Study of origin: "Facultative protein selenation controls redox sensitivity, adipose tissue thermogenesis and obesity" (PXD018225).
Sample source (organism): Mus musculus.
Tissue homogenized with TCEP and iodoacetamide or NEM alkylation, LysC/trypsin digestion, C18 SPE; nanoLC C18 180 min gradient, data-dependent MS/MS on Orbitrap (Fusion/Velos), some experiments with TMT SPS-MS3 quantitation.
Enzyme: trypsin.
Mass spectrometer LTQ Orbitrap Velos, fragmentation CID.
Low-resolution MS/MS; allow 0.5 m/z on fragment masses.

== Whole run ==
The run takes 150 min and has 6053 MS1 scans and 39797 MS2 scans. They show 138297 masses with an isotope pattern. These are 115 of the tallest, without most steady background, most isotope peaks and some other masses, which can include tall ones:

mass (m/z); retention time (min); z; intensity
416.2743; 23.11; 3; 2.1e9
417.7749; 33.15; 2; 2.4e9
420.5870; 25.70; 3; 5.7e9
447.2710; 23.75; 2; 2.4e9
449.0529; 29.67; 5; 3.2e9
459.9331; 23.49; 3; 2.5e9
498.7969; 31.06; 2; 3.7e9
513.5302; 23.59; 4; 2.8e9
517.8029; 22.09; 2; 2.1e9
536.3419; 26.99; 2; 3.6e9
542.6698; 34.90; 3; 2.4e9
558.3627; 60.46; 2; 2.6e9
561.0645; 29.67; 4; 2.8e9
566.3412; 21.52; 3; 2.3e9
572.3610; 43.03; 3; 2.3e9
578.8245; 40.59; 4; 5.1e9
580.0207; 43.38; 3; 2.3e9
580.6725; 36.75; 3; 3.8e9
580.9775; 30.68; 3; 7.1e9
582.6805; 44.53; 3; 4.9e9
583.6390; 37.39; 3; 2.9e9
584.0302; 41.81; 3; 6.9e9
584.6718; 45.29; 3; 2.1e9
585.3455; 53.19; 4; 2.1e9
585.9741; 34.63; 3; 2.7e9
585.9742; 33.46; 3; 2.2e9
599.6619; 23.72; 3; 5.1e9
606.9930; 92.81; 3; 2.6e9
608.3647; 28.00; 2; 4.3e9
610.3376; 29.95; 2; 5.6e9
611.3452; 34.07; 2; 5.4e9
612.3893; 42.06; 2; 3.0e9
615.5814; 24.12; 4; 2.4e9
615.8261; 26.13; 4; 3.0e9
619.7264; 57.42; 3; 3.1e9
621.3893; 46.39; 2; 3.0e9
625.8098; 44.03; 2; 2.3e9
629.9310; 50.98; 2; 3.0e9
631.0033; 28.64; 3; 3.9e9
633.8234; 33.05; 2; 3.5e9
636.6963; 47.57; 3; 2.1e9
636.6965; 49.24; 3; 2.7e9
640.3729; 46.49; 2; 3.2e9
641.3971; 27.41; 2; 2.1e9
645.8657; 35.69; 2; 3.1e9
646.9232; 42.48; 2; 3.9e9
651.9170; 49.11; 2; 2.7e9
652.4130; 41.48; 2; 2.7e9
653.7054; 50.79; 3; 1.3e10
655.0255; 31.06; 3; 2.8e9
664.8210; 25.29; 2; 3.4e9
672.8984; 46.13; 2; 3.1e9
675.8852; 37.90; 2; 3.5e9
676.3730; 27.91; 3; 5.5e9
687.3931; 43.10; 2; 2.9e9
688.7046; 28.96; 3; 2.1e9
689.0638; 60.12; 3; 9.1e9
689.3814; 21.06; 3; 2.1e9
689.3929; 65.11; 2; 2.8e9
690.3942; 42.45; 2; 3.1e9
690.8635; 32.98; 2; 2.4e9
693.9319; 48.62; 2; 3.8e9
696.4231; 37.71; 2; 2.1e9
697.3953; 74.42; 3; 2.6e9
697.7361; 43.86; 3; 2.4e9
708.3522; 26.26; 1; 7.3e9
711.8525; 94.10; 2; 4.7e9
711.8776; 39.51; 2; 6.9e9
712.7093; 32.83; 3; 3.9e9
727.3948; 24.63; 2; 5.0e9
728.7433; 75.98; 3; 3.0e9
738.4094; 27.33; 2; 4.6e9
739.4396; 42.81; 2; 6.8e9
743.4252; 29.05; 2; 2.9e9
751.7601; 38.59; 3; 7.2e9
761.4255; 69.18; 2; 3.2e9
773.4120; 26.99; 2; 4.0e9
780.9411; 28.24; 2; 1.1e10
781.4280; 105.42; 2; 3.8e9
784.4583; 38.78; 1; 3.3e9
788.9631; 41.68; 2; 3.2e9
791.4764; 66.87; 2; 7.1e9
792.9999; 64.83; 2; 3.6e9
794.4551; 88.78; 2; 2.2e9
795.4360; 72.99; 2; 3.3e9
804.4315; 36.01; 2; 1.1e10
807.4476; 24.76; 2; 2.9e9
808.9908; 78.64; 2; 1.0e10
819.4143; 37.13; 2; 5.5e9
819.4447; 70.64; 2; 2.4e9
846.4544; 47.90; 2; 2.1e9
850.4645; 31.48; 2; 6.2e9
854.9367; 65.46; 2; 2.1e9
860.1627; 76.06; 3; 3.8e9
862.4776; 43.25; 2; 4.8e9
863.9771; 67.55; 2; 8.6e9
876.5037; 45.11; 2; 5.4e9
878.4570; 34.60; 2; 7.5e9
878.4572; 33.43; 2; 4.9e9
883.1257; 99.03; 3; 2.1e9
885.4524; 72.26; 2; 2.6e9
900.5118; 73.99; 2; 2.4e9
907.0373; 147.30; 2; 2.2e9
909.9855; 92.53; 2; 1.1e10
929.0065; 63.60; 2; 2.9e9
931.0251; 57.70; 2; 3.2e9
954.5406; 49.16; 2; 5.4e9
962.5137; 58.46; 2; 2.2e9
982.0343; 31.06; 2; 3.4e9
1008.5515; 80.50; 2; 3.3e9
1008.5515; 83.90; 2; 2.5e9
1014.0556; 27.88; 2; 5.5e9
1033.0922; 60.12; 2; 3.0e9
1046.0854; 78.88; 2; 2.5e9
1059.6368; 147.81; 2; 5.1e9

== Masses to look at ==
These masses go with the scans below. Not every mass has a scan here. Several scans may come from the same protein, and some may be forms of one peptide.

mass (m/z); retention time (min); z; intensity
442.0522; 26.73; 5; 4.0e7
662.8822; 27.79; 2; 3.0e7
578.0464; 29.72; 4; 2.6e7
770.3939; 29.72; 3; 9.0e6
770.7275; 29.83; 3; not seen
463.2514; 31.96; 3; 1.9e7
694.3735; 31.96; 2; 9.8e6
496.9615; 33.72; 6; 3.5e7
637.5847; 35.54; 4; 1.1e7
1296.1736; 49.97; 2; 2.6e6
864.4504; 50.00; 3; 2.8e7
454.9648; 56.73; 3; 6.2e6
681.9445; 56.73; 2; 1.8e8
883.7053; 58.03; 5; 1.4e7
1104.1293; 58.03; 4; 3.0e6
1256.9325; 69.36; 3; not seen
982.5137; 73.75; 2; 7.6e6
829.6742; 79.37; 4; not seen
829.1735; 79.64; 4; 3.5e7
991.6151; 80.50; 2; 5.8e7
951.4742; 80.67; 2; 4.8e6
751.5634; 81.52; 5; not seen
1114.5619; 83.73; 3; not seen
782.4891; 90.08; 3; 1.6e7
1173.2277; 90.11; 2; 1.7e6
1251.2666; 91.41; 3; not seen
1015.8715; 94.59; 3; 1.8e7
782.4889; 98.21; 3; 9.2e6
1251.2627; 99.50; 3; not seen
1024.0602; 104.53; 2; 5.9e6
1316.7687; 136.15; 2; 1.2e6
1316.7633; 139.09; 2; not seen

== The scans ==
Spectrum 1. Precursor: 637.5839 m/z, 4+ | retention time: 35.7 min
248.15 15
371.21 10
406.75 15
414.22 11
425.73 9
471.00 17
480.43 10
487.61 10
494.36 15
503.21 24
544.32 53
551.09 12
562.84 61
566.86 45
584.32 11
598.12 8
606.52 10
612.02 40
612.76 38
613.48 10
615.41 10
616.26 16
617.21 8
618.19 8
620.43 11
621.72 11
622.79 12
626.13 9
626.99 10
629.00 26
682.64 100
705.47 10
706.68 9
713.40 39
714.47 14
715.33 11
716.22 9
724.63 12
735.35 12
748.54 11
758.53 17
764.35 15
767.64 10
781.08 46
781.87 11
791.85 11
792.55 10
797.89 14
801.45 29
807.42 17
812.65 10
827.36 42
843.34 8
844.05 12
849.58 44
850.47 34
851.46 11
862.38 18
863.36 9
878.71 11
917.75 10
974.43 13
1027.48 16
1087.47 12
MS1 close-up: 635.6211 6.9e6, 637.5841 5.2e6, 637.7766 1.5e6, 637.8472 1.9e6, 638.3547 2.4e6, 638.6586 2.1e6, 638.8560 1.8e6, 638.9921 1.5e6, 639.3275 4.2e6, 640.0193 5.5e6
Annotation:
781.08,y11++
849.58,y12++ +H
566.86,y12+++
612.76,y13+++ +H
584.32,b3+ +[TMT6plex]-IQL
713.40,b4+ +E
425.73,b5++ +H
494.36,b6++ +H
551.09,b7++ +I
714.47,b4+ isotope
Rank 1: [TMT6plex]-IQLEHHISPGDFPDC[Nethylmaleimide]QK[TMT6plex]
Probability correct: 90%
Runners-up: none close
From: EH domain-containing protein 2 (Ehd2, Q8BH64)

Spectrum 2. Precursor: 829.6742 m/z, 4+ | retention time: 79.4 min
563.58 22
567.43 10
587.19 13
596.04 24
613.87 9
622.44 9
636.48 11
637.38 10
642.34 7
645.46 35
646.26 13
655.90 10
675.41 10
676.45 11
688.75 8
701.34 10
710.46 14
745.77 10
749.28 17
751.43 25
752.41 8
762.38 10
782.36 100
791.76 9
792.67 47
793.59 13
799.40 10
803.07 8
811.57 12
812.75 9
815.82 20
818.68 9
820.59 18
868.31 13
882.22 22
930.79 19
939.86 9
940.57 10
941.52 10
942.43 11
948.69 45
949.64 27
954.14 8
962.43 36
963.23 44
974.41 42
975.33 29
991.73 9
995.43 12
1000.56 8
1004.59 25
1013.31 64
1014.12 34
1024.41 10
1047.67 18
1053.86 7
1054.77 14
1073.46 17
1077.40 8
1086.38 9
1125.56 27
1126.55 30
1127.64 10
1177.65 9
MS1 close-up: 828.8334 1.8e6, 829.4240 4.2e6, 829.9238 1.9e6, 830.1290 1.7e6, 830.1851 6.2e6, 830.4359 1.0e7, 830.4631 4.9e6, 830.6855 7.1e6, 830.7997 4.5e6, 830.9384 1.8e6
Annotation:
941.52,y9+
1125.56,y11+ +PS
948.69,y19++
1013.31,y20++ +E
962.43,b7+
645.46,b11++
Rank 1: [TMT6plex]-DTSSNDINGGVEPTPSTVSTPSPSADLLGLR picked at isotope +2
Probability correct: 20%
Runners-up: [TMT6plex]-DTSSNDIN[Deamidated]GGVEPTPSTVSTPSPSADLLGLR picked at isotope +1 - 10%; other - 70%
Either deamidation, or the instrument picked a heavier isotope.
From: AP-2 complex subunit alpha-1 (Ap2a1, P17426), if the peptide is right

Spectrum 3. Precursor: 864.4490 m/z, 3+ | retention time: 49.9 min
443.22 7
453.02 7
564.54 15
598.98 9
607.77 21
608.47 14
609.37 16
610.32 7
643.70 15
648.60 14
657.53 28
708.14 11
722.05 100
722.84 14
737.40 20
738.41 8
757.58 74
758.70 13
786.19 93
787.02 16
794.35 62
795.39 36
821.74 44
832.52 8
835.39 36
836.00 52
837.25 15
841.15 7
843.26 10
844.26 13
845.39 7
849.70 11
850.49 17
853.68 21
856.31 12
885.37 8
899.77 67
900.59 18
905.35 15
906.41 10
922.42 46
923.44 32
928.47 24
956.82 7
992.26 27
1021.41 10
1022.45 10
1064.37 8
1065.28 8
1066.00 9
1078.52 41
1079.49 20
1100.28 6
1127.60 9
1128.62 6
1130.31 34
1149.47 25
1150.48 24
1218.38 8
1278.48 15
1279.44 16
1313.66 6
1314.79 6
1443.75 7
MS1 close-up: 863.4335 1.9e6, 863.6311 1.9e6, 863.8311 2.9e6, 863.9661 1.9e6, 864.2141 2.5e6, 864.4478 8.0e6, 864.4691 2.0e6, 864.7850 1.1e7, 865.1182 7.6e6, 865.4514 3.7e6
Annotation:
737.40,y7+
794.35,y8+ +G
922.42,y9+ +Q
1021.41,y10+ +V
1078.52,y11+ +G
1149.47,y12+ +A
1278.48,y13+ +E
885.37,b5+
443.22,b5++
1127.60,b7+ +LE
564.54,b7++
607.77,b8++ +S
1313.66,b9+ +V
657.53,b9++
722.05,b10++ +E
757.58,b11++ +A
786.19,b12++ +G
835.39,b13++ +V
899.77,b14++ +Q
928.47,b15++ +G
956.82,b16++ +G
992.26,b17++ +A
1066.00,b18++ +F
1130.31,b19++ +E
905.35,y9-NH3+
609.37,y5+ or b3-H2O+
795.39,y8+ isotope
906.41,y9-NH3+ isotope
923.44,y9+ isotope
1079.49,y11+ isotope
1128.62,b7+ isotope
1314.79,b9+ isotope
Rank 1: [TMT6plex]-LRQEELESVEAGVQGGAFEGTR
Probability correct: 99%
Runners-up: none close
From: EH domain-containing protein 2 (Ehd2, Q8BH64)

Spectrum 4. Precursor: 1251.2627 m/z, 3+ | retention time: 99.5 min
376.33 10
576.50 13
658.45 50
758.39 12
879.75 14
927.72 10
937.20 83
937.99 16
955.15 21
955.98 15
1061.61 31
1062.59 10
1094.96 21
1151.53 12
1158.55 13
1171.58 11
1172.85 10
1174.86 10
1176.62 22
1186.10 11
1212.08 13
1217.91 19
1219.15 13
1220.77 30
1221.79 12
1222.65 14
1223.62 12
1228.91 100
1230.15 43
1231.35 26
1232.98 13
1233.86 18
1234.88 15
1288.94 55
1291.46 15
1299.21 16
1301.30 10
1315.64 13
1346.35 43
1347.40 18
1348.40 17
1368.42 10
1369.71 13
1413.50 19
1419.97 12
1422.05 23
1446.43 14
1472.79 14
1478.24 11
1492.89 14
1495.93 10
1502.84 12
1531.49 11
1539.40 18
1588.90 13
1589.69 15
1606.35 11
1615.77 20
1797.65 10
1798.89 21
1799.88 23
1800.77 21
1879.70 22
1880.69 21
Annotation:
376.33,y1+ +K[TMT6plex]
576.50,y3+ +VT
1061.61,y7+
1176.62,y8+ +D
1291.46,y9+ +D
1879.70,y15+
955.15,y24+++
1315.64,b10+
658.45,b10++
758.39,b12++ +EA
879.75,b14++ +IE
937.20,b15++ +D
1094.96,b18++ +GEE
1288.94,b22++
1346.35,b23++ +D
1446.43,b25++ +AE
1539.40,b26++ +W
1588.90,b27++ +V
1880.69,y15+ isotope
Rank 1: [TMT6plex]-MGPFVERGPDEAIEDGEEGSEDDAEWVVTK[TMT6plex]
Probability correct: 90%
Runners-up: none close
From: EH domain-containing protein 2 (Ehd2, Q8BH64)

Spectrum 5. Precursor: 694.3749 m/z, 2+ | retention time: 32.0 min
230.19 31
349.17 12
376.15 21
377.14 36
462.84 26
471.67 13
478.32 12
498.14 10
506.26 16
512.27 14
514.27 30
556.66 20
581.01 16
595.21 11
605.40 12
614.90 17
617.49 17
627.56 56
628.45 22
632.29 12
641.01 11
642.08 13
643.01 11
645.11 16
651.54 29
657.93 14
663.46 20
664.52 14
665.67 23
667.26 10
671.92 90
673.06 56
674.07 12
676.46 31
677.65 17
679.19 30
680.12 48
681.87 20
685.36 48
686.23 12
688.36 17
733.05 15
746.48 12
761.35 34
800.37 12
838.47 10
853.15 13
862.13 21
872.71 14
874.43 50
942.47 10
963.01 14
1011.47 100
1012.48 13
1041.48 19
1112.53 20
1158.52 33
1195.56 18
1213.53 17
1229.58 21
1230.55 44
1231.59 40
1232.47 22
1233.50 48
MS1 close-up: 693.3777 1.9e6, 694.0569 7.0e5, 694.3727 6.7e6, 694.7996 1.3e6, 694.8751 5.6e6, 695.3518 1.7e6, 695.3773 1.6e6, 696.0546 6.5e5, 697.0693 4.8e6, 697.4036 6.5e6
Annotation:
761.35,y6+
874.43,y7+ +L
1011.47,y8+ +H
506.26,y8++
377.14,b1+ +[TMT6plex]-F
514.27,b2+ +H
627.56,b3+ +L
942.47,b5+ +C[Nethylmaleimide]S
1041.48,b6+ +V
1112.53,b7+ +A
1213.53,b8+ +T
1195.56,b8-H2O+
349.17,a1+
685.36,p-H2O++
628.45,b3+ isotope
1012.48,y8+ isotope
Rank 1: [TMT6plex]-FHLC[Nethylmaleimide]SVATR
Probability correct: 99%
Runners-up: none close
From: AP-2 complex subunit alpha-1 (Ap2a1, P17426)

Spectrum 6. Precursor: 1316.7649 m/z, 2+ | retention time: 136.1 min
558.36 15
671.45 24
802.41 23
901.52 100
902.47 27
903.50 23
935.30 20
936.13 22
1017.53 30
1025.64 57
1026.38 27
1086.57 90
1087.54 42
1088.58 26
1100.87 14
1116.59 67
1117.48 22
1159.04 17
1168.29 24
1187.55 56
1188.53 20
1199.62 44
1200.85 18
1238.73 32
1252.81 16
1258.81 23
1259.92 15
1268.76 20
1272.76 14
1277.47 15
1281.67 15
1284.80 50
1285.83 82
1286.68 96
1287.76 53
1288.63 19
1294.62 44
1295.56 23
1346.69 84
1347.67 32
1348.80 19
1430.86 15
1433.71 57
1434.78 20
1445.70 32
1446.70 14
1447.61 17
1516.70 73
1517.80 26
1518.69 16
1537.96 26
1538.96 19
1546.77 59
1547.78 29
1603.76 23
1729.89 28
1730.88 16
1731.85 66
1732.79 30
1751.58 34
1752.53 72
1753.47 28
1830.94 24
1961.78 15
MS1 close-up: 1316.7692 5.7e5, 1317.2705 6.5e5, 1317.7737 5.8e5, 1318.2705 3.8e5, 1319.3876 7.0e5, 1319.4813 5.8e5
Annotation:
901.52,y6+
1086.57,y8+ +GQ
1199.62,y9+ +I
1346.69,y10+ +F
1445.70,y11+ +V
1516.70,y12+ +A
1729.89,y15+ +GGV
1830.94,y16+ +T
558.36,b4+
671.45,b5+ +L
802.41,b6+ +M
1017.53,b9+ +TGG
1116.59,b10+ +V
1187.55,b11+ +A
1286.68,b12+ +V
1433.71,b13+ +F
1546.77,b14+ +I
1603.76,b15+ +G
1731.85,b16+ +Q
902.47,y6+ isotope
1087.54,y8+ isotope
1117.48,b10+ isotope
1188.53,b11+ isotope
1287.76,b12+ isotope
1347.67,y10+ isotope
1434.78,b13+ isotope
1446.70,y11+ isotope
1517.80,y12+ isotope
1547.78,b14+ isotope
1730.88,y15+ isotope
1732.79,b16+ isotope
Rank 1: [TMT6plex]-ISAGLMTGGVAVFIGQPTEVVK[TMT6plex]
Probability correct: 99%
Runners-up: none close
From: Mitochondrial brown fat uncoupling protein 1 (Ucp1, P12242)

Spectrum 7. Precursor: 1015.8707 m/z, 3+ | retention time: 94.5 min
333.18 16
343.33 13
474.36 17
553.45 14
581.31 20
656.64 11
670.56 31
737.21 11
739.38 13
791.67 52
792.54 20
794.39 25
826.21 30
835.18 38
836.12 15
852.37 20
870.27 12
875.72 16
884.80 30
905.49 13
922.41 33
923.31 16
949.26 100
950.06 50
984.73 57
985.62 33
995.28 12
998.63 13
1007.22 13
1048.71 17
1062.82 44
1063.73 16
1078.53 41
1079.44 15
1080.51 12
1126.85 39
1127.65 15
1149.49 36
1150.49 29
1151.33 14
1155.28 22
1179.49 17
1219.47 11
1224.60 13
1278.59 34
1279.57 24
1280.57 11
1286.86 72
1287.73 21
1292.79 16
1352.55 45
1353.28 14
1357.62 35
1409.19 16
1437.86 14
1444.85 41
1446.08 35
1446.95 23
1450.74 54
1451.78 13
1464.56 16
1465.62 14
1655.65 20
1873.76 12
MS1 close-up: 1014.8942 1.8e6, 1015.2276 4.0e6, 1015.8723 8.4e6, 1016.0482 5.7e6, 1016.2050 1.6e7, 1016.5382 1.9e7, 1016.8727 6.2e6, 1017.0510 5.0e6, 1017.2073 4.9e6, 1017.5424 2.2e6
Relative to scan 3, the neutral mass is about 454.27 Da heavier. Shared peaks include that scan's y7+, y8+, y9+, y11+, y12+ and y13+. Shifted by that mass, divided by the ion's charge: scan 3's b5++ to 670.56 (b9++ here), b7++ to 791.67 (b11++ here), b8++ to 835.18 (b12++ here), b9++ to 884.80 (b13++ here), b10++ to 949.26 (b14++ here).
Annotation:
333.18,y3+ +GTR
737.21,y7+
794.39,y8+ +G
922.41,y9+ +Q
1078.53,y11+ +GV
1149.49,y12+ +A
1278.59,y13+ +E
1464.56,y15+ +SV
1286.86,y24++
1352.55,y25++ +M
343.33,b1+ +[TMT6plex]-L
474.36,b2+ +M
670.56,b9++
791.67,b11++ +LE
835.18,b12++ +S
884.80,b13++ +V
949.26,b14++ +E
984.73,b15++ +A
1062.82,b17++ +GV
1126.85,b18++ +Q
1155.28,b19++ +G
1219.47,b21++ +GA
1292.79,b22++ +F
1357.62,b23++ +E
905.49,y9-NH3+
875.72,b13-H2O++
923.31,y9+ isotope
1079.44,y11+ isotope
1150.49,y12+ isotope
1279.57,y13+ isotope
1465.62,y15+ isotope
Rank 1: [TMT6plex]-LMPLLRQEELESVEAGVQGGAFEGTR
Probability correct: 99%
Runners-up: none close
From: EH domain-containing protein 2 (Ehd2, Q8BH64)

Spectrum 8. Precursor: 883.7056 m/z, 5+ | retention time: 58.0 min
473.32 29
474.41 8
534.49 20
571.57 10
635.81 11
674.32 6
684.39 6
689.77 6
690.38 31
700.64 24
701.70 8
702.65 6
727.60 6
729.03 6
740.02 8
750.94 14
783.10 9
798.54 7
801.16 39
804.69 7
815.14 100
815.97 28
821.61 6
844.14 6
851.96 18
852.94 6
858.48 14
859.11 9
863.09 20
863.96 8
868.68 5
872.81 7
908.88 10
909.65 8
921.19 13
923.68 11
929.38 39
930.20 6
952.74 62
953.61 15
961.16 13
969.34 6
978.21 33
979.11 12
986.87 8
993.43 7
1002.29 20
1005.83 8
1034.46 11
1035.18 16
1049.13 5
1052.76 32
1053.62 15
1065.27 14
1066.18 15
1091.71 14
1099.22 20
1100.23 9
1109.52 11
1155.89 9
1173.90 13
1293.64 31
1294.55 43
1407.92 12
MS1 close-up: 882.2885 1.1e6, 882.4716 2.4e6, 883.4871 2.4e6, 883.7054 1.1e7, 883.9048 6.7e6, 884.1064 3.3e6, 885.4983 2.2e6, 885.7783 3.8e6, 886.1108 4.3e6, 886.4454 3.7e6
Annotation:
801.16,y8++
952.74,y11++ +STD
1002.29,y12++ +V
1052.76,y13++ +T
1109.52,y14++ +L
1173.90,y15++ +E
783.10,y15+++
929.38,y19+++
986.87,y21+++ +GD
1005.83,y22+++ +G
1091.71,y24+++ +EE
571.57,b6++
729.03,b9++ +EEG
815.14,b11++ +GD
921.19,b13++ +PD
978.21,b14++ +N
1034.46,b15++ +I
1099.22,b16++ +E
1155.89,b17++ +L
700.64,b2+ or b8++
858.48,y9++ or y17+++
Rank 1: [TMT6plex]-LK[TMT6plex]QAIEEEGGDPDNIELTVSTDTPNK[TMT6plex]K[TMT6plex]PTK[TMT6plex] picked at isotope +1
Probability correct: 95%
Runners-up: none close
From: SAFB-like transcription modulator (Sltm, Q8CH25)

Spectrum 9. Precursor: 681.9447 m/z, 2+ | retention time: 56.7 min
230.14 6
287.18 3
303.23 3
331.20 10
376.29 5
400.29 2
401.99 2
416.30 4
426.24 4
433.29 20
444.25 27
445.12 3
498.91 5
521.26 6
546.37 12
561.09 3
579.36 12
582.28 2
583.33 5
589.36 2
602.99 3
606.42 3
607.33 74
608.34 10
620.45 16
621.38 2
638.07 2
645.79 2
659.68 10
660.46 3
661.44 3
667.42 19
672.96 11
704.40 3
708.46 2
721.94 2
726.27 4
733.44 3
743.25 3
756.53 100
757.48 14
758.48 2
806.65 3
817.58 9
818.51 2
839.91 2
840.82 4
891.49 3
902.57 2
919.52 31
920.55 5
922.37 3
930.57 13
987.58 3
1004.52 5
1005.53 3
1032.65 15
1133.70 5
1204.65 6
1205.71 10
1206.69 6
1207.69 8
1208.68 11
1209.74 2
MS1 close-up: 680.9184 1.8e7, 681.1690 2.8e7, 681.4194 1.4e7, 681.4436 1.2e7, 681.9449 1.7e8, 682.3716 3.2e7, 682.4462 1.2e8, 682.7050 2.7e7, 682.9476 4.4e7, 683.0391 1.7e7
Annotation:
376.29,y1+ +K[TMT6plex]
433.29,y2+ +G
546.37,y3+ +I
756.53,y5+ +PI
919.52,y6+ +Y
1032.65,y7+ +L
331.20,b1+ +[TMT6plex]-T
444.25,b2+ +L
607.33,b3+ +Y
704.40,b4+ +P
817.58,b5+ +I
930.57,b6+ +I
987.58,b7+ +G
426.24,b2-H2O+
589.36,b3-H2O+
303.23,a1+
579.36,a3+
672.96,p-H2O++
445.12,b2+ isotope
608.34,b3+ isotope
757.48,y5+ isotope
818.51,b5+ isotope
920.55,y6+ isotope
Rank 1: [TMT6plex]-TLYPIIGK[TMT6plex]
Probability correct: 99%
Runners-up: none close
From: ATP-binding cassette sub-family D member 2 (Abcd2, Q61285)

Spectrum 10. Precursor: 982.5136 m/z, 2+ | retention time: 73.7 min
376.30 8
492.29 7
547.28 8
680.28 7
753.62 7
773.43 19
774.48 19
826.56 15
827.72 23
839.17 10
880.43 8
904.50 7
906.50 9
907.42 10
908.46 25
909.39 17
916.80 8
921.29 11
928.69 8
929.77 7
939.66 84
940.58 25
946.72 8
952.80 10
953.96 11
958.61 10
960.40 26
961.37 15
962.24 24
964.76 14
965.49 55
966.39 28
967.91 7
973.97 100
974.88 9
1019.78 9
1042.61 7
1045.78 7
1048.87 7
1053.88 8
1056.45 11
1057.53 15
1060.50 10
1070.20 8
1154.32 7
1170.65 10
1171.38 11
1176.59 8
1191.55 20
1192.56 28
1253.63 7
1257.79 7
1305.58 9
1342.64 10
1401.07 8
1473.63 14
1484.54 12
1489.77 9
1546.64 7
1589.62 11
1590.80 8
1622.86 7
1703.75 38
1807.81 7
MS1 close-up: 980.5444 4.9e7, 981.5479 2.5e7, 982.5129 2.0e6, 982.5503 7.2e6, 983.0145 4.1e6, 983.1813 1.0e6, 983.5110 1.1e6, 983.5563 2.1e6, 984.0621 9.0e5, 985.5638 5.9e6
Annotation:
547.28,y5+
773.43,y7+ +LL
1056.45,y10+ +PAD
1170.65,y11+ +N
492.29,b2+ +[TMT6plex]-YV
680.28,b4+ +MG
908.46,b6+ +NN
1191.55,b9+ +PAD
880.43,a6+
973.97,p-H2O++
909.39,b6+ isotope
Rank 1: [TMT6plex]-YVMGNNPADLLAVDSR
Probability correct: 90%
Runners-up: none close
From: Desmoglein-1 (DSG1, Q02413, Homo sapiens), a common contaminant

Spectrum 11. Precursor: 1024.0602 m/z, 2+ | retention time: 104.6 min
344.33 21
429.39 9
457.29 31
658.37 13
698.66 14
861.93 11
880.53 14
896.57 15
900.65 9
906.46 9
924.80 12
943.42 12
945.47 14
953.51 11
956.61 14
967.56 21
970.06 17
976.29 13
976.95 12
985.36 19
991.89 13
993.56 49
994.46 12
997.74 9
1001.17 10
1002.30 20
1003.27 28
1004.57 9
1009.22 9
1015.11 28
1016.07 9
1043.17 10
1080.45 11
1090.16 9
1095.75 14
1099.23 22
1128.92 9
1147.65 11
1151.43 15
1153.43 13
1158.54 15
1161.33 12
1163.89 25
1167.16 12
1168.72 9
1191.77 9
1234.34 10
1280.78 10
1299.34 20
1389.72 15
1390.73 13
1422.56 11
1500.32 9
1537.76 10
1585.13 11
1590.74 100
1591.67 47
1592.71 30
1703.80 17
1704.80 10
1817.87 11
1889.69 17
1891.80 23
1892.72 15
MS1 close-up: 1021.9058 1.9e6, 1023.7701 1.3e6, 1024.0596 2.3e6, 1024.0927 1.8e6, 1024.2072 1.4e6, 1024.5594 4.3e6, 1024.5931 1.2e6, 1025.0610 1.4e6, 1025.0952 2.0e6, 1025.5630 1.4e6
Annotation:
880.53,y7+
1080.45,y9+ +AE
1151.43,y10+ +A
1422.56,y13+ +GTL
1590.74,y15+ +PA
1703.80,y16+ +L
344.33,b1+ +[TMT6plex]-N
457.29,b2+ +L
896.57,b7+
967.56,b8+ +A
1280.78,b11+ +AEI
1537.76,b13+ +QE
429.39,a2+
1015.11,p-H2O++
1591.67,y15+ isotope
1704.80,y16+ isotope
Rank 1: [TMT6plex]-NLPAGTLAAEIQETFSR
Probability correct: 99%
Runners-up: none close
From: Probable RNA-binding protein 19 (Rbm19, Q8R3C6)

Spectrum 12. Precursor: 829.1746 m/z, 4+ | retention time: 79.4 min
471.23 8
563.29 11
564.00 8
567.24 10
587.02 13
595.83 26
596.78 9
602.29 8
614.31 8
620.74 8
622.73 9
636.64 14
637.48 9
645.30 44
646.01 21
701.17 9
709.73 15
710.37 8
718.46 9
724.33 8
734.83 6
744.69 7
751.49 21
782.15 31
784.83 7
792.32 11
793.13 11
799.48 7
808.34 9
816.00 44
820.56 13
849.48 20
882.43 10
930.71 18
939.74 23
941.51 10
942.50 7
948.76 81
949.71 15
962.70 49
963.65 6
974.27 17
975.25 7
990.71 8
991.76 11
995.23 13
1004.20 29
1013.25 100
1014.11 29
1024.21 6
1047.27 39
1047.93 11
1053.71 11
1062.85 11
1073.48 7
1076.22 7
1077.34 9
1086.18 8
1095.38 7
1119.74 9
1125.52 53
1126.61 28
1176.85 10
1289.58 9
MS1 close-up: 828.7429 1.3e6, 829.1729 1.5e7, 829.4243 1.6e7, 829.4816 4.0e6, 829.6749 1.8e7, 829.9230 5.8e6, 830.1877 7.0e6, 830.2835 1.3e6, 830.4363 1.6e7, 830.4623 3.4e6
Annotation:
941.51,y9+
1125.52,y11+ +PS
948.76,y19++
1013.25,y20++ +E
1062.85,y21++ +V
1119.74,y23++ +GG
1176.85,y24++ +N
962.70,b7+
1289.58,b11+
1095.38,b20++
939.74,y19-H2O++
602.29,b4-H2O+
1086.18,b20-H2O++
849.48,b6+ or y17++
963.65,b7+ isotope
1126.61,y11+ isotope
Rank 1: [TMT6plex]-DTSSNDINGGVEPTPSTVSTPSPSADLLGLR
Probability correct: 90%
Runners-up: none close
From: AP-2 complex subunit alpha-1 (Ap2a1, P17426)

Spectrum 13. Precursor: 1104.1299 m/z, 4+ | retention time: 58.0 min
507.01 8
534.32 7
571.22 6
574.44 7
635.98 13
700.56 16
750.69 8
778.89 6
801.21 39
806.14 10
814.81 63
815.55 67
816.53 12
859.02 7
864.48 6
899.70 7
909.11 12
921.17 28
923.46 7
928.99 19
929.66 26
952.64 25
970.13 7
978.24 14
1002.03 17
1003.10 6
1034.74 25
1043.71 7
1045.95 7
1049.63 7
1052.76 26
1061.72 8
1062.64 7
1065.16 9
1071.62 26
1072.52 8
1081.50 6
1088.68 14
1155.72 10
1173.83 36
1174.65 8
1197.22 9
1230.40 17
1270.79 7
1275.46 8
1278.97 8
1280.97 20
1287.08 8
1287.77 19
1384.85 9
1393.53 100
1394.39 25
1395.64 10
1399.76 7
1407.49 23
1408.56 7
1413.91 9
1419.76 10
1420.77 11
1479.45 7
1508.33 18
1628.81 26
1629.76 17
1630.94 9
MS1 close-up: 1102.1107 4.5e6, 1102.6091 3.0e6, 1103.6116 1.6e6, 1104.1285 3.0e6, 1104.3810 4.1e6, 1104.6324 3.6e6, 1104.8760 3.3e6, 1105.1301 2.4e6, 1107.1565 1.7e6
Annotation:
574.44,y3+ +PTK[TMT6plex]
750.69,y7++
801.21,y8++ +T
909.11,y10++ +TD
952.64,y11++ +S
1002.03,y12++ +V
1052.76,y13++ +T
1173.83,y15++ +EL
1230.40,y16++ +I
1287.08,y17++ +N
1393.53,y19++ +PD
1479.45,y21++ +GD
1508.33,y22++ +G
899.70,b4+
507.01,b5++ +I
1270.79,b7+ +EE
635.98,b7++
1399.76,b8+ +E
1628.81,b11+ +GGD
921.17,b13++ +PD
978.24,b14++ +N
1034.74,b15++ +I
1155.72,b17++ +EL
1407.49,b22++
1280.97,b27+++
1197.22,b18-H2O++
700.56,b2+ or b8++
814.81,b11++ or y16-H2O+++
1629.76,b11+ isotope
Rank 1: [TMT6plex]-LK[TMT6plex]QAIEEEGGDPDNIELTVSTDTPNK[TMT6plex]K[TMT6plex]PTK[TMT6plex]
Probability correct: 99%
Runners-up: none close
From: SAFB-like transcription modulator (Sltm, Q8CH25)

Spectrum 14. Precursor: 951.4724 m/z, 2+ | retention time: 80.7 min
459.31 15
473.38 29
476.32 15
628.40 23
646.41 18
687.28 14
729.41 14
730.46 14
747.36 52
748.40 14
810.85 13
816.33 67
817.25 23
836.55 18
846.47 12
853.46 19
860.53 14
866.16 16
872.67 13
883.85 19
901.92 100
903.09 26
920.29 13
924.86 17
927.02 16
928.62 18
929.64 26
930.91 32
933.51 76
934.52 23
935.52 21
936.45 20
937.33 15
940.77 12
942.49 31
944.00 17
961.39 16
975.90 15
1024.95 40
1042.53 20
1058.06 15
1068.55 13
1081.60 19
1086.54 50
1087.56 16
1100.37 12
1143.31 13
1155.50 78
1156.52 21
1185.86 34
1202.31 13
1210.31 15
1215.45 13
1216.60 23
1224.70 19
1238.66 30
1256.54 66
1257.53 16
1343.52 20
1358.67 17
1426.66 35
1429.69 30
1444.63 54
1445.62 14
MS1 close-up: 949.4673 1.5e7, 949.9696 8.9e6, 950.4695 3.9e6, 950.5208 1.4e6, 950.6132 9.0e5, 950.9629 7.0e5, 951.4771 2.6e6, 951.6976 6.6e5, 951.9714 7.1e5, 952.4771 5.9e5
Annotation: -
Rank 1: unidentified

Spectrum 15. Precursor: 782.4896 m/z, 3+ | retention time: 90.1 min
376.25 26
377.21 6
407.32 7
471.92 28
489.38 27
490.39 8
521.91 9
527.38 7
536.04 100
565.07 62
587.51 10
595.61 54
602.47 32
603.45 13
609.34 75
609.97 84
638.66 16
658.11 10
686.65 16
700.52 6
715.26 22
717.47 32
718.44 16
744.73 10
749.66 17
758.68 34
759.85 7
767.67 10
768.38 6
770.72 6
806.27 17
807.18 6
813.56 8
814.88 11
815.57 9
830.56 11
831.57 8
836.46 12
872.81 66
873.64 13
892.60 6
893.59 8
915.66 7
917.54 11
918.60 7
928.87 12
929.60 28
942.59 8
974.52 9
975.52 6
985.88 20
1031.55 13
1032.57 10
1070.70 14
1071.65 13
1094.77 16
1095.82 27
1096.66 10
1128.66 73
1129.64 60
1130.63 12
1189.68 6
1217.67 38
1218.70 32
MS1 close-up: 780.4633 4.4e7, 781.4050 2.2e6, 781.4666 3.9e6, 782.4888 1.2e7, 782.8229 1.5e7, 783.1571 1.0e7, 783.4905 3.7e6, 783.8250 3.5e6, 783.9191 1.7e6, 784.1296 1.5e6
Annotation:
376.25,y1+ +K[TMT6plex]
489.38,y2+ +L
602.47,y3+ +L
717.47,y4+ +D
830.56,y5+ +I
917.54,y6+ +S
974.52,y7+ +G
1031.55,y8+ +G
1128.66,y9+ +P
565.07,y9++
638.66,y10++ +F
587.51,b1+ +[TMT6plex]-K[TMT6plex]
700.52,b2+ +I
407.32,b3++ +L
942.59,b4+ +E
471.92,b4++
1070.70,b5+ +Q
536.04,b5++
1217.67,b6+ +F
609.34,b6++
658.11,b7++ +P
686.65,b8++ +G
715.26,b9++ +G
758.68,b10++ +S
872.81,b12++ +ID
985.88,b14++ +LL
749.66,b10-H2O++
1189.68,a6+
377.21,y1+ isotope
490.39,y2+ isotope
603.45,y3+ isotope
718.44,y4+ isotope
918.60,y6+ isotope
975.52,y7+ isotope
1032.57,y8+ isotope
1071.65,b5+ isotope
1129.64,y9+ isotope
1218.70,b6+ isotope
Rank 1: [TMT6plex]-K[TMT6plex]ILEQFPGGSIDLLK[TMT6plex]
Probability correct: 99%
Runners-up: none close
From: Ethylmalonyl-CoA decarboxylase (Echdc1, Q9D9V3)

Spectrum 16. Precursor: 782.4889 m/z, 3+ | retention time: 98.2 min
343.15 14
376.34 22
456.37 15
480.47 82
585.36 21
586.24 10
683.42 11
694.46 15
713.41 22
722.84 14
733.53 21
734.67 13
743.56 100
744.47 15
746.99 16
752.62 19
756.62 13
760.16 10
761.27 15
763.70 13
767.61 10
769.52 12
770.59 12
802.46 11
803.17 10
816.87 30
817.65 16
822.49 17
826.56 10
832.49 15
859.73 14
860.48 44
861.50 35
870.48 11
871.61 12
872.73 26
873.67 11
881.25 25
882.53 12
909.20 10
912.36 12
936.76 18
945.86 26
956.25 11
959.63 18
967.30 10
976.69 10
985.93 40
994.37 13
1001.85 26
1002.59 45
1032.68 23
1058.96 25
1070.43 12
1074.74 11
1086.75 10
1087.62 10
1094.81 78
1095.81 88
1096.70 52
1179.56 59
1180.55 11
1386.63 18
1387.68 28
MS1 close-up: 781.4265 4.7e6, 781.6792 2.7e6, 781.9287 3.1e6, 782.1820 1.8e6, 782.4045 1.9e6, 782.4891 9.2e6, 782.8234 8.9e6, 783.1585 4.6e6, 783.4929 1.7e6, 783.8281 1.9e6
Annotation:
376.34,y1+ +K[TMT6plex]
733.53,y2+ +K[TMT6plex]
959.63,y4+ +LL
480.47,y4++
1074.74,y5+ +D
743.56,y10++
816.87,y11++ +F
881.25,y12++ +Q
945.86,y13++ +E
1002.59,y14++ +L
343.15,b1+ +[TMT6plex]-I
456.37,b2+ +L
585.36,b3+ +E
713.41,b4+ +Q
860.48,b5+ +F
1386.63,b11+
985.93,b14++ +LLK[TMT6plex]
976.69,b14-H2O++
832.49,a5+
586.24,b3+ isotope
734.67,y2+ isotope
Rank 1: [TMT6plex]-ILEQFPGGSIDLLK[TMT6plex]K[TMT6plex]
Probability correct: 99%
Runners-up: none close
From: Ethylmalonyl-CoA decarboxylase (Echdc1, Q9D9V3)

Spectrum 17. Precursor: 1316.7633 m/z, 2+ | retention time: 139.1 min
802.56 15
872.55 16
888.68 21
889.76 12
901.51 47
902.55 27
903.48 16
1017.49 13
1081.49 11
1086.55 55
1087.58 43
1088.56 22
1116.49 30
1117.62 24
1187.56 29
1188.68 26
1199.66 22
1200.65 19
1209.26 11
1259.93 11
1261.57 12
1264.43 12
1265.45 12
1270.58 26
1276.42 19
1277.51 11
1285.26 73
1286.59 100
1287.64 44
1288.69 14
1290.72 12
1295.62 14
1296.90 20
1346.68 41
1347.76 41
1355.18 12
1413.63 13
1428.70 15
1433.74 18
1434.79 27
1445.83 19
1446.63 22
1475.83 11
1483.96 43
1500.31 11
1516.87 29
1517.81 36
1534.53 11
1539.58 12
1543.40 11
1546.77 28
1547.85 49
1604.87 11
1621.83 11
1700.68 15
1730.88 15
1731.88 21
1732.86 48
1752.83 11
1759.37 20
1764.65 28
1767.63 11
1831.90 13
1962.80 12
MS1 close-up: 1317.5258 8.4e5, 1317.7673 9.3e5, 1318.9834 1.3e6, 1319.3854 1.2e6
Same precursor as scan 6, but 3 min later. The peaks in common include that scan's b14+, b16+, y6+, y8+, y9+, y10+, y11+ and y12+.
Annotation:
901.51,y6+
1086.55,y8+ +GQ
1199.66,y9+ +I
1346.68,y10+ +F
1445.83,y11+ +V
1516.87,y12+ +A
1017.49,b9+
1116.49,b10+ +V
1187.56,b11+ +A
1286.59,b12+ +V
1433.74,b13+ +F
1546.77,b14+ +I
1731.88,b16+ +GQ
1428.70,y11-NH3+
902.55,y6+ isotope
1087.58,y8+ isotope
1117.62,b10+ isotope
1188.68,b11+ isotope
1200.65,y9+ isotope
1287.64,b12+ isotope
1347.76,y10+ isotope
Rank 1: [TMT6plex]-ISAGLMTGGVAVFIGQPTEVVK[TMT6plex]
Probability correct: 90%
Runners-up: none close
From: Mitochondrial brown fat uncoupling protein 1 (Ucp1, P12242)

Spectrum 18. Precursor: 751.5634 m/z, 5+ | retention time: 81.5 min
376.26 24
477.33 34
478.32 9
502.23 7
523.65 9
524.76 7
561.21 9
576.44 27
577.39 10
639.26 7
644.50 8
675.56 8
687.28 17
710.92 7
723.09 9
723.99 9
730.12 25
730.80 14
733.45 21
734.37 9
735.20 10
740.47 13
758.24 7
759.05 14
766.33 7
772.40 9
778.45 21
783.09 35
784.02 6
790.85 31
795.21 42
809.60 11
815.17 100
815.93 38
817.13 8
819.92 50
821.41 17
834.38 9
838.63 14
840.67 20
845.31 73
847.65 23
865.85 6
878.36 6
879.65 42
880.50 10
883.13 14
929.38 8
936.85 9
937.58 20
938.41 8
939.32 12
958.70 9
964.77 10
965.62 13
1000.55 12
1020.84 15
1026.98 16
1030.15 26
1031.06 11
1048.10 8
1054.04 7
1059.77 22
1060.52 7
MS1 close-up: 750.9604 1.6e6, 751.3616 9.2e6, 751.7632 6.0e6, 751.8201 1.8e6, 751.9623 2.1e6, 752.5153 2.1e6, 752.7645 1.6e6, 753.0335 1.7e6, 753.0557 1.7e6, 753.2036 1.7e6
Annotation:
376.26,y1+ +K[TMT6plex]
477.33,y2+ +T
576.44,y3+ +V
675.56,y4+ +V
710.92,y10++
783.09,y12++ +GS
847.65,y13++ +E
723.09,b11++
815.17,b13++ +AI
879.65,b14++ +E
936.85,b15++ +D
965.62,b16++ +G
1030.15,b17++ +E
644.50,b4-H2O+
478.32,y2+ isotope
577.39,y3+ isotope
Rank 1: [TMT6plex]-MGPFVERGPDEAIEDGEEGSEDDAEWVVTK[TMT6plex] picked at isotope +2
Probability correct: 99%
Runners-up: none close
From: EH domain-containing protein 2 (Ehd2, Q8BH64)

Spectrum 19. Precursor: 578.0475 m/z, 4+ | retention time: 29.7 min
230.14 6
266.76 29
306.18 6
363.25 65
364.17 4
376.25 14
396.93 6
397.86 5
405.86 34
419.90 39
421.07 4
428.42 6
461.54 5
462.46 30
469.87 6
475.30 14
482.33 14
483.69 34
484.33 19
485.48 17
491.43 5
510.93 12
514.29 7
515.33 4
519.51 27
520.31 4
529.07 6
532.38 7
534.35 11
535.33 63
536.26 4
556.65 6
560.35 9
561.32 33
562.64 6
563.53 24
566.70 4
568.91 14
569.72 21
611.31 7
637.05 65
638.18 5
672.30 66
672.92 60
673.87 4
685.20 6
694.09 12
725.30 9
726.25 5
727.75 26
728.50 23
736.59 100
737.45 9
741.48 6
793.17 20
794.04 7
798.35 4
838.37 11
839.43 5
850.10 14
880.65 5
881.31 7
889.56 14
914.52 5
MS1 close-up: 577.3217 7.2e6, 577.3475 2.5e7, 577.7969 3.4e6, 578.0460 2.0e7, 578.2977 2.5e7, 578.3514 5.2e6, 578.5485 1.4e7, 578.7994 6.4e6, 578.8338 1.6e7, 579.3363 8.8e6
Annotation:
532.38,y2+ +K[TMT6plex]R
266.76,y2++
462.46,y5++ +EFD
563.53,y7++ +SD
376.25,y7+++
637.05,y8++ +F
672.30,y9++ +A
736.59,y10++ +Q
793.17,y11++ +I
850.10,y12++ +N
914.52,y13++ +E
482.33,b2+ +[TMT6plex]-DH
611.31,b3+ +E
306.18,b3++
725.30,b4+ +N
363.25,b4++
838.37,b5+ +I
419.90,b5++
483.69,b6++ +Q
519.51,b7++ +A
694.09,b10++ +FSD
889.56,b13++ +EFD
726.25,b4+ isotope
839.43,b5+ isotope
Rank 1: [TMT6plex]-DHENIQAFSDEFDK[TMT6plex]R
Probability correct: 99%
Runners-up: none close
From: Protein mono-ADP-ribosyltransferase PARP14 (Parp14, Q2EMV9)

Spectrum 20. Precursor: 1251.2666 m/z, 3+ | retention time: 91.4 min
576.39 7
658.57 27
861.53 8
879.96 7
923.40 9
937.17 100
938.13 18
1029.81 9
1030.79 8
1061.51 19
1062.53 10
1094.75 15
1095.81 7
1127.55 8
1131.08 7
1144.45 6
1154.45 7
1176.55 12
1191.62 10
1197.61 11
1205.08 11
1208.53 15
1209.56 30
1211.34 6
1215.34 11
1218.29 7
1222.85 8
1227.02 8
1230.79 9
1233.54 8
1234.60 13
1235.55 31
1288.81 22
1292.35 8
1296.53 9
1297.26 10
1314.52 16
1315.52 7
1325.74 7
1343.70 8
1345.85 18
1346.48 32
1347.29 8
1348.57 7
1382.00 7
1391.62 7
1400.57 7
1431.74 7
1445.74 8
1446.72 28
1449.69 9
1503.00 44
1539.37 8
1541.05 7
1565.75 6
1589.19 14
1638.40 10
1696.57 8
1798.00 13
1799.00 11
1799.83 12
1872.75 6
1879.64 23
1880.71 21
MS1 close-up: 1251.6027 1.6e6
The same precursor as scan 4, but 8 min earlier. The peaks in common include scan 4's b22++, b23++, b26++, b27++, y3+, y7+, y8+ and y15+.
Annotation:
576.39,y3+ +VTK[TMT6plex]
861.53,y5+ +WV
1061.51,y7+ +AE
1176.55,y8+ +D
1879.64,y15+
1154.45,y19++
1431.74,y24++
1696.57,y29++
658.57,b10++
1872.75,b15+
937.17,b15++
1029.81,b17++ +GE
1094.75,b18++ +E
1230.79,b21++ +GSE
1288.81,b22++ +D
1346.48,b23++ +D
1382.00,b24++ +A
1539.37,b26++ +EW
1589.19,b27++ +V
1638.40,b28++ +V
1880.71,y15+ isotope
Rank 1: [TMT6plex]-MGPFVERGPDEAIEDGEEGSEDDAEWVVTK[TMT6plex]
Probability correct: 99%
Runners-up: none close
From: EH domain-containing protein 2 (Ehd2, Q8BH64)

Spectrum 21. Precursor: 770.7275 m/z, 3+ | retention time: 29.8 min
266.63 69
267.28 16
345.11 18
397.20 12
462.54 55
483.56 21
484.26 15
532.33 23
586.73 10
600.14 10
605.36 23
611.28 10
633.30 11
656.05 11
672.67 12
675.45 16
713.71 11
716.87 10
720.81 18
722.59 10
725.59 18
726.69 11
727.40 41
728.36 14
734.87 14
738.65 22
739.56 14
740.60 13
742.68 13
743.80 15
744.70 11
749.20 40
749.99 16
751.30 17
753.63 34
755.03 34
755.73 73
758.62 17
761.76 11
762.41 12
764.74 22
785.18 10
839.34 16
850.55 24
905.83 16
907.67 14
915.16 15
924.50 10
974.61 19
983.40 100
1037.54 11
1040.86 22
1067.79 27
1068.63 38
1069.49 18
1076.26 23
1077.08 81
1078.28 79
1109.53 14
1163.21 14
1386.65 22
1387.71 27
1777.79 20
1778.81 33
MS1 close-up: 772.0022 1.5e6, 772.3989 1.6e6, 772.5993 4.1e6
Annotation:
532.33,y2+ +K[TMT6plex]R
266.63,y2++
462.54,y5++ +EFD
672.67,y9++
983.40,y14++
656.05,y14+++
345.11,b1+ +[TMT6plex]-D
611.28,b3+ +HE
1037.54,b7+
1386.65,b10+ +FSD
758.62,b11++ +E
1777.79,b13+ +FD
727.40,y10-H2O++
749.20,b11-H2O++
764.74,p-H2O+++
Rank 1: [TMT6plex]-DHENIQAFSDEFDK[TMT6plex]R picked at isotope +1
Probability correct: 85%
Runners-up: [TMT6plex]-DHEN[Deamidated]IQAFSDEFDK[TMT6plex]R - 10%
Either deamidation, or the instrument picked a heavier isotope.
From: Protein mono-ADP-ribosyltransferase PARP14 (Parp14, Q2EMV9)

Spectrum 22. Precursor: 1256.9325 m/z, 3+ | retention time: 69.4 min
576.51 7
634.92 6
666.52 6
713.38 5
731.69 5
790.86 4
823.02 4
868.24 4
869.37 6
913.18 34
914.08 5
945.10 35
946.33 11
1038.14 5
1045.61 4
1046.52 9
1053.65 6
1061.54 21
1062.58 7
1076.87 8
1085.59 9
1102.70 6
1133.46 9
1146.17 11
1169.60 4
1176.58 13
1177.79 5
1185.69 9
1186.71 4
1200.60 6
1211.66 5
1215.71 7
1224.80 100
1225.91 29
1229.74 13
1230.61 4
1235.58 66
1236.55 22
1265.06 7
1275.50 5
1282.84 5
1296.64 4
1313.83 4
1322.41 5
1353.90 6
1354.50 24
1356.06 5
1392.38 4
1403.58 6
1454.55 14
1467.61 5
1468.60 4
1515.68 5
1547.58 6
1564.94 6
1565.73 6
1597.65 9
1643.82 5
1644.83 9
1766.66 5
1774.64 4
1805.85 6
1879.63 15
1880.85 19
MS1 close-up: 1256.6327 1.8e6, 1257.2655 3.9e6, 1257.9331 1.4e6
Annotation:
576.51,y3+ +VTK[TMT6plex]
1061.54,y7+
1176.58,y8+ +D
1564.94,y12+
1879.63,y15+ +GEE
666.52,b10++
1644.83,b13+ +EAI
823.02,b13++
945.10,b15++ +ED
1038.14,b17++ +GE
1296.64,b22++
1354.50,b23++ +D
1454.55,b25++ +AE
1403.58,y10-NH3+
1805.85,y14-NH3+
Rank 1: [TMT6plex]-M[Oxidation]GPFVERGPDEAIEDGEEGSEDDAEWVVTK[TMT6plex] picked at isotope +1
Probability correct: 60%
Runners-up: [TMT6plex]-MGPFVERGP[Oxidation]DEAIEDGEEGSEDDAEWVVTK[TMT6plex] picked at isotope +1 - 20%; [TMT6plex]-MGP[Oxidation]FVERGPDEAIEDGEEGSEDDAEWVVTK[TMT6plex] picked at isotope +1 - 5%
Positional isomers that this scan does not fully resolve.
From: EH domain-containing protein 2 (Ehd2, Q8BH64)

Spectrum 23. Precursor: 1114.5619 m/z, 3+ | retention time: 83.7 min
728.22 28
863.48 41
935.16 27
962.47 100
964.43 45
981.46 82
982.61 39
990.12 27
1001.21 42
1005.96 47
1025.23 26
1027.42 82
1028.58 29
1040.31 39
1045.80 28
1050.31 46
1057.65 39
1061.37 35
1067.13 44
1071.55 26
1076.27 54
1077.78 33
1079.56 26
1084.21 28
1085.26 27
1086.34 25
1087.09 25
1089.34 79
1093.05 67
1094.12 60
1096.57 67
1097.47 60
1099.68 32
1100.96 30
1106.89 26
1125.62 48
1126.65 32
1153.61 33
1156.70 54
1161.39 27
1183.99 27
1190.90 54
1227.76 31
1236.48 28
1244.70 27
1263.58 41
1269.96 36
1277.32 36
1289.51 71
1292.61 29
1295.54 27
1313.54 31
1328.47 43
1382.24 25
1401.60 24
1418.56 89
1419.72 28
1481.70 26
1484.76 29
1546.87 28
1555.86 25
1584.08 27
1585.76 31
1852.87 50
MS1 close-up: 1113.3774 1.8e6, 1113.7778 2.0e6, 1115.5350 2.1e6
Annotation:
1125.62,y11+
1313.54,y13+ +ST
863.48,y17++
1027.42,y20++ +EPT
1190.90,y24++
1289.51,b11+
1418.56,b12+ +E
1328.47,b25++
1584.08,b30++
1401.60,b12-NH3+
1005.96,b18-H2O++
962.47,b7+ or y19++
1076.27,b8+ or y21++
1295.54,y13-H2O+ or y26-H2O++
1126.65,y11+ isotope
1419.72,b12+ isotope
Rank 1: [TMT6plex]-DTSSNDINGGVEPTPS[Formyl]TVSTPSPSADLLGLR
Probability correct: 15%
Runners-up: [TMT6plex]-DTSSNDINGGVEPTPST[Formyl]VSTPSPSADLLGLR - 10%; [TMT6plex]-DTSSNDINGGVEPTPSTVS[Formyl]TPSPSADLLGLR - 5%; [TMT6plex]-DTSSNDINGGVEPTPSTVST[Formyl]PSPSADLLGLR - 5%; other - 65%
Positional isomers that this scan does not fully resolve.
From: AP-2 complex subunit alpha-1 (Ap2a1, P17426), if the peptide is right

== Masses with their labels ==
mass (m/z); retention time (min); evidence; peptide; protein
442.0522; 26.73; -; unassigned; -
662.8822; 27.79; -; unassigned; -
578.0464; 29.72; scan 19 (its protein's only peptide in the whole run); [TMT6plex]-DHENIQAFSDEFDK[TMT6plex]R; Parp14 (rests on one peptide)
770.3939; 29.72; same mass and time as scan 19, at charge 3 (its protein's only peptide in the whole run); [TMT6plex]-DHENIQAFSDEFDK[TMT6plex]R; Parp14 (rests on one peptide)
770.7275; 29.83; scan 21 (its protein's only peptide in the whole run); [TMT6plex]-DHENIQAFSDEFDK[TMT6plex]R picked at isotope +1; Parp14 (rests on one peptide)
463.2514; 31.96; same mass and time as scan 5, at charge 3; [TMT6plex]-FHLC[Nethylmaleimide]SVATR; Ap2a1
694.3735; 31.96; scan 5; [TMT6plex]-FHLC[Nethylmaleimide]SVATR; Ap2a1
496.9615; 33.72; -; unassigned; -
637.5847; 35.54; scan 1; [TMT6plex]-IQLEHHISPGDFPDC[Nethylmaleimide]QK[TMT6plex]; Ehd2
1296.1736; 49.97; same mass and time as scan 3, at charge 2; [TMT6plex]-LRQEELESVEAGVQGGAFEGTR; Ehd2
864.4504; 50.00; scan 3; [TMT6plex]-LRQEELESVEAGVQGGAFEGTR; Ehd2
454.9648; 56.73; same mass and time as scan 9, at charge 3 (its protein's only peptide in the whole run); [TMT6plex]-TLYPIIGK[TMT6plex]; Abcd2 (rests on one peptide)
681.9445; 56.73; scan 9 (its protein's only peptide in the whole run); [TMT6plex]-TLYPIIGK[TMT6plex]; Abcd2 (rests on one peptide)
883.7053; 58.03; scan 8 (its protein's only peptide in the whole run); [TMT6plex]-LK[TMT6plex]QAIEEEGGDPDNIELTVSTDTPNK[TMT6plex]K[TMT6plex]PTK[TMT6plex] picked at isotope +1; Sltm (rests on one peptide)
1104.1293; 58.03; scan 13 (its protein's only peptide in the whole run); [TMT6plex]-LK[TMT6plex]QAIEEEGGDPDNIELTVSTDTPNK[TMT6plex]K[TMT6plex]PTK[TMT6plex]; Sltm (rests on one peptide)
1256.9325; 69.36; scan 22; [TMT6plex]-M[Oxidation]GPFVERGPDEAIEDGEEGSEDDAEWVVTK[TMT6plex] picked at isotope +1 (site uncertain); Ehd2
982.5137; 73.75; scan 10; [TMT6plex]-YVMGNNPADLLAVDSR; DSG1 of Homo sapiens, a contaminant
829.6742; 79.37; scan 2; [TMT6plex]-DTSSNDINGGVEPTPSTVSTPSPSADLLGLR picked at isotope +2 (only a guess); Ap2a1, if the peptide is right
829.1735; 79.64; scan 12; [TMT6plex]-DTSSNDINGGVEPTPSTVSTPSPSADLLGLR; Ap2a1
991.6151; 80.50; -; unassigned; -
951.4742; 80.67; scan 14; unassigned; -
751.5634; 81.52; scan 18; [TMT6plex]-MGPFVERGPDEAIEDGEEGSEDDAEWVVTK[TMT6plex] picked at isotope +2; Ehd2
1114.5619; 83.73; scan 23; [TMT6plex]-DTSSNDINGGVEPTPS[Formyl]TVSTPSPSADLLGLR (only a guess); Ap2a1, if the peptide is right
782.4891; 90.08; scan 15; [TMT6plex]-K[TMT6plex]ILEQFPGGSIDLLK[TMT6plex]; Echdc1
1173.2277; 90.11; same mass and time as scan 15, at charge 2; [TMT6plex]-K[TMT6plex]ILEQFPGGSIDLLK[TMT6plex]; Echdc1
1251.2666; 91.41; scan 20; [TMT6plex]-MGPFVERGPDEAIEDGEEGSEDDAEWVVTK[TMT6plex]; Ehd2
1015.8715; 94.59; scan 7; [TMT6plex]-LMPLLRQEELESVEAGVQGGAFEGTR; Ehd2
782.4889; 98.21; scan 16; [TMT6plex]-ILEQFPGGSIDLLK[TMT6plex]K[TMT6plex]; Echdc1
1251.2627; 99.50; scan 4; [TMT6plex]-MGPFVERGPDEAIEDGEEGSEDDAEWVVTK[TMT6plex]; Ehd2
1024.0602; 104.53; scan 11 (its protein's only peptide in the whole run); [TMT6plex]-NLPAGTLAAEIQETFSR; Rbm19 (rests on one peptide)
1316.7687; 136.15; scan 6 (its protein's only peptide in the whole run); [TMT6plex]-ISAGLMTGGVAVFIGQPTEVVK[TMT6plex]; Ucp1 (rests on one peptide)
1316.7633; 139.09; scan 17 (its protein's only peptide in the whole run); [TMT6plex]-ISAGLMTGGVAVFIGQPTEVVK[TMT6plex]; Ucp1 (rests on one peptide)

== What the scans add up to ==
- Scans 1, 3, 4, 7, 18, 20 and 22: 4 peptides of EH domain-containing protein 2 (Ehd2, Q8BH64). These scans cover residues 342-358 and 393-448 of its 543 residues.
- Scans 5 and 12: 2 peptides of AP-2 complex subunit alpha-1 (Ap2a1, P17426). These scans cover residues 530-538 and 634-664 of its 977 residues. Scans 2 and 23 may belong here too.
- Scans 15 and 16: 2 peptides of Ethylmalonyl-CoA decarboxylase (Echdc1, Q9D9V3). These scans cover residues 60-75 of its 322 residues.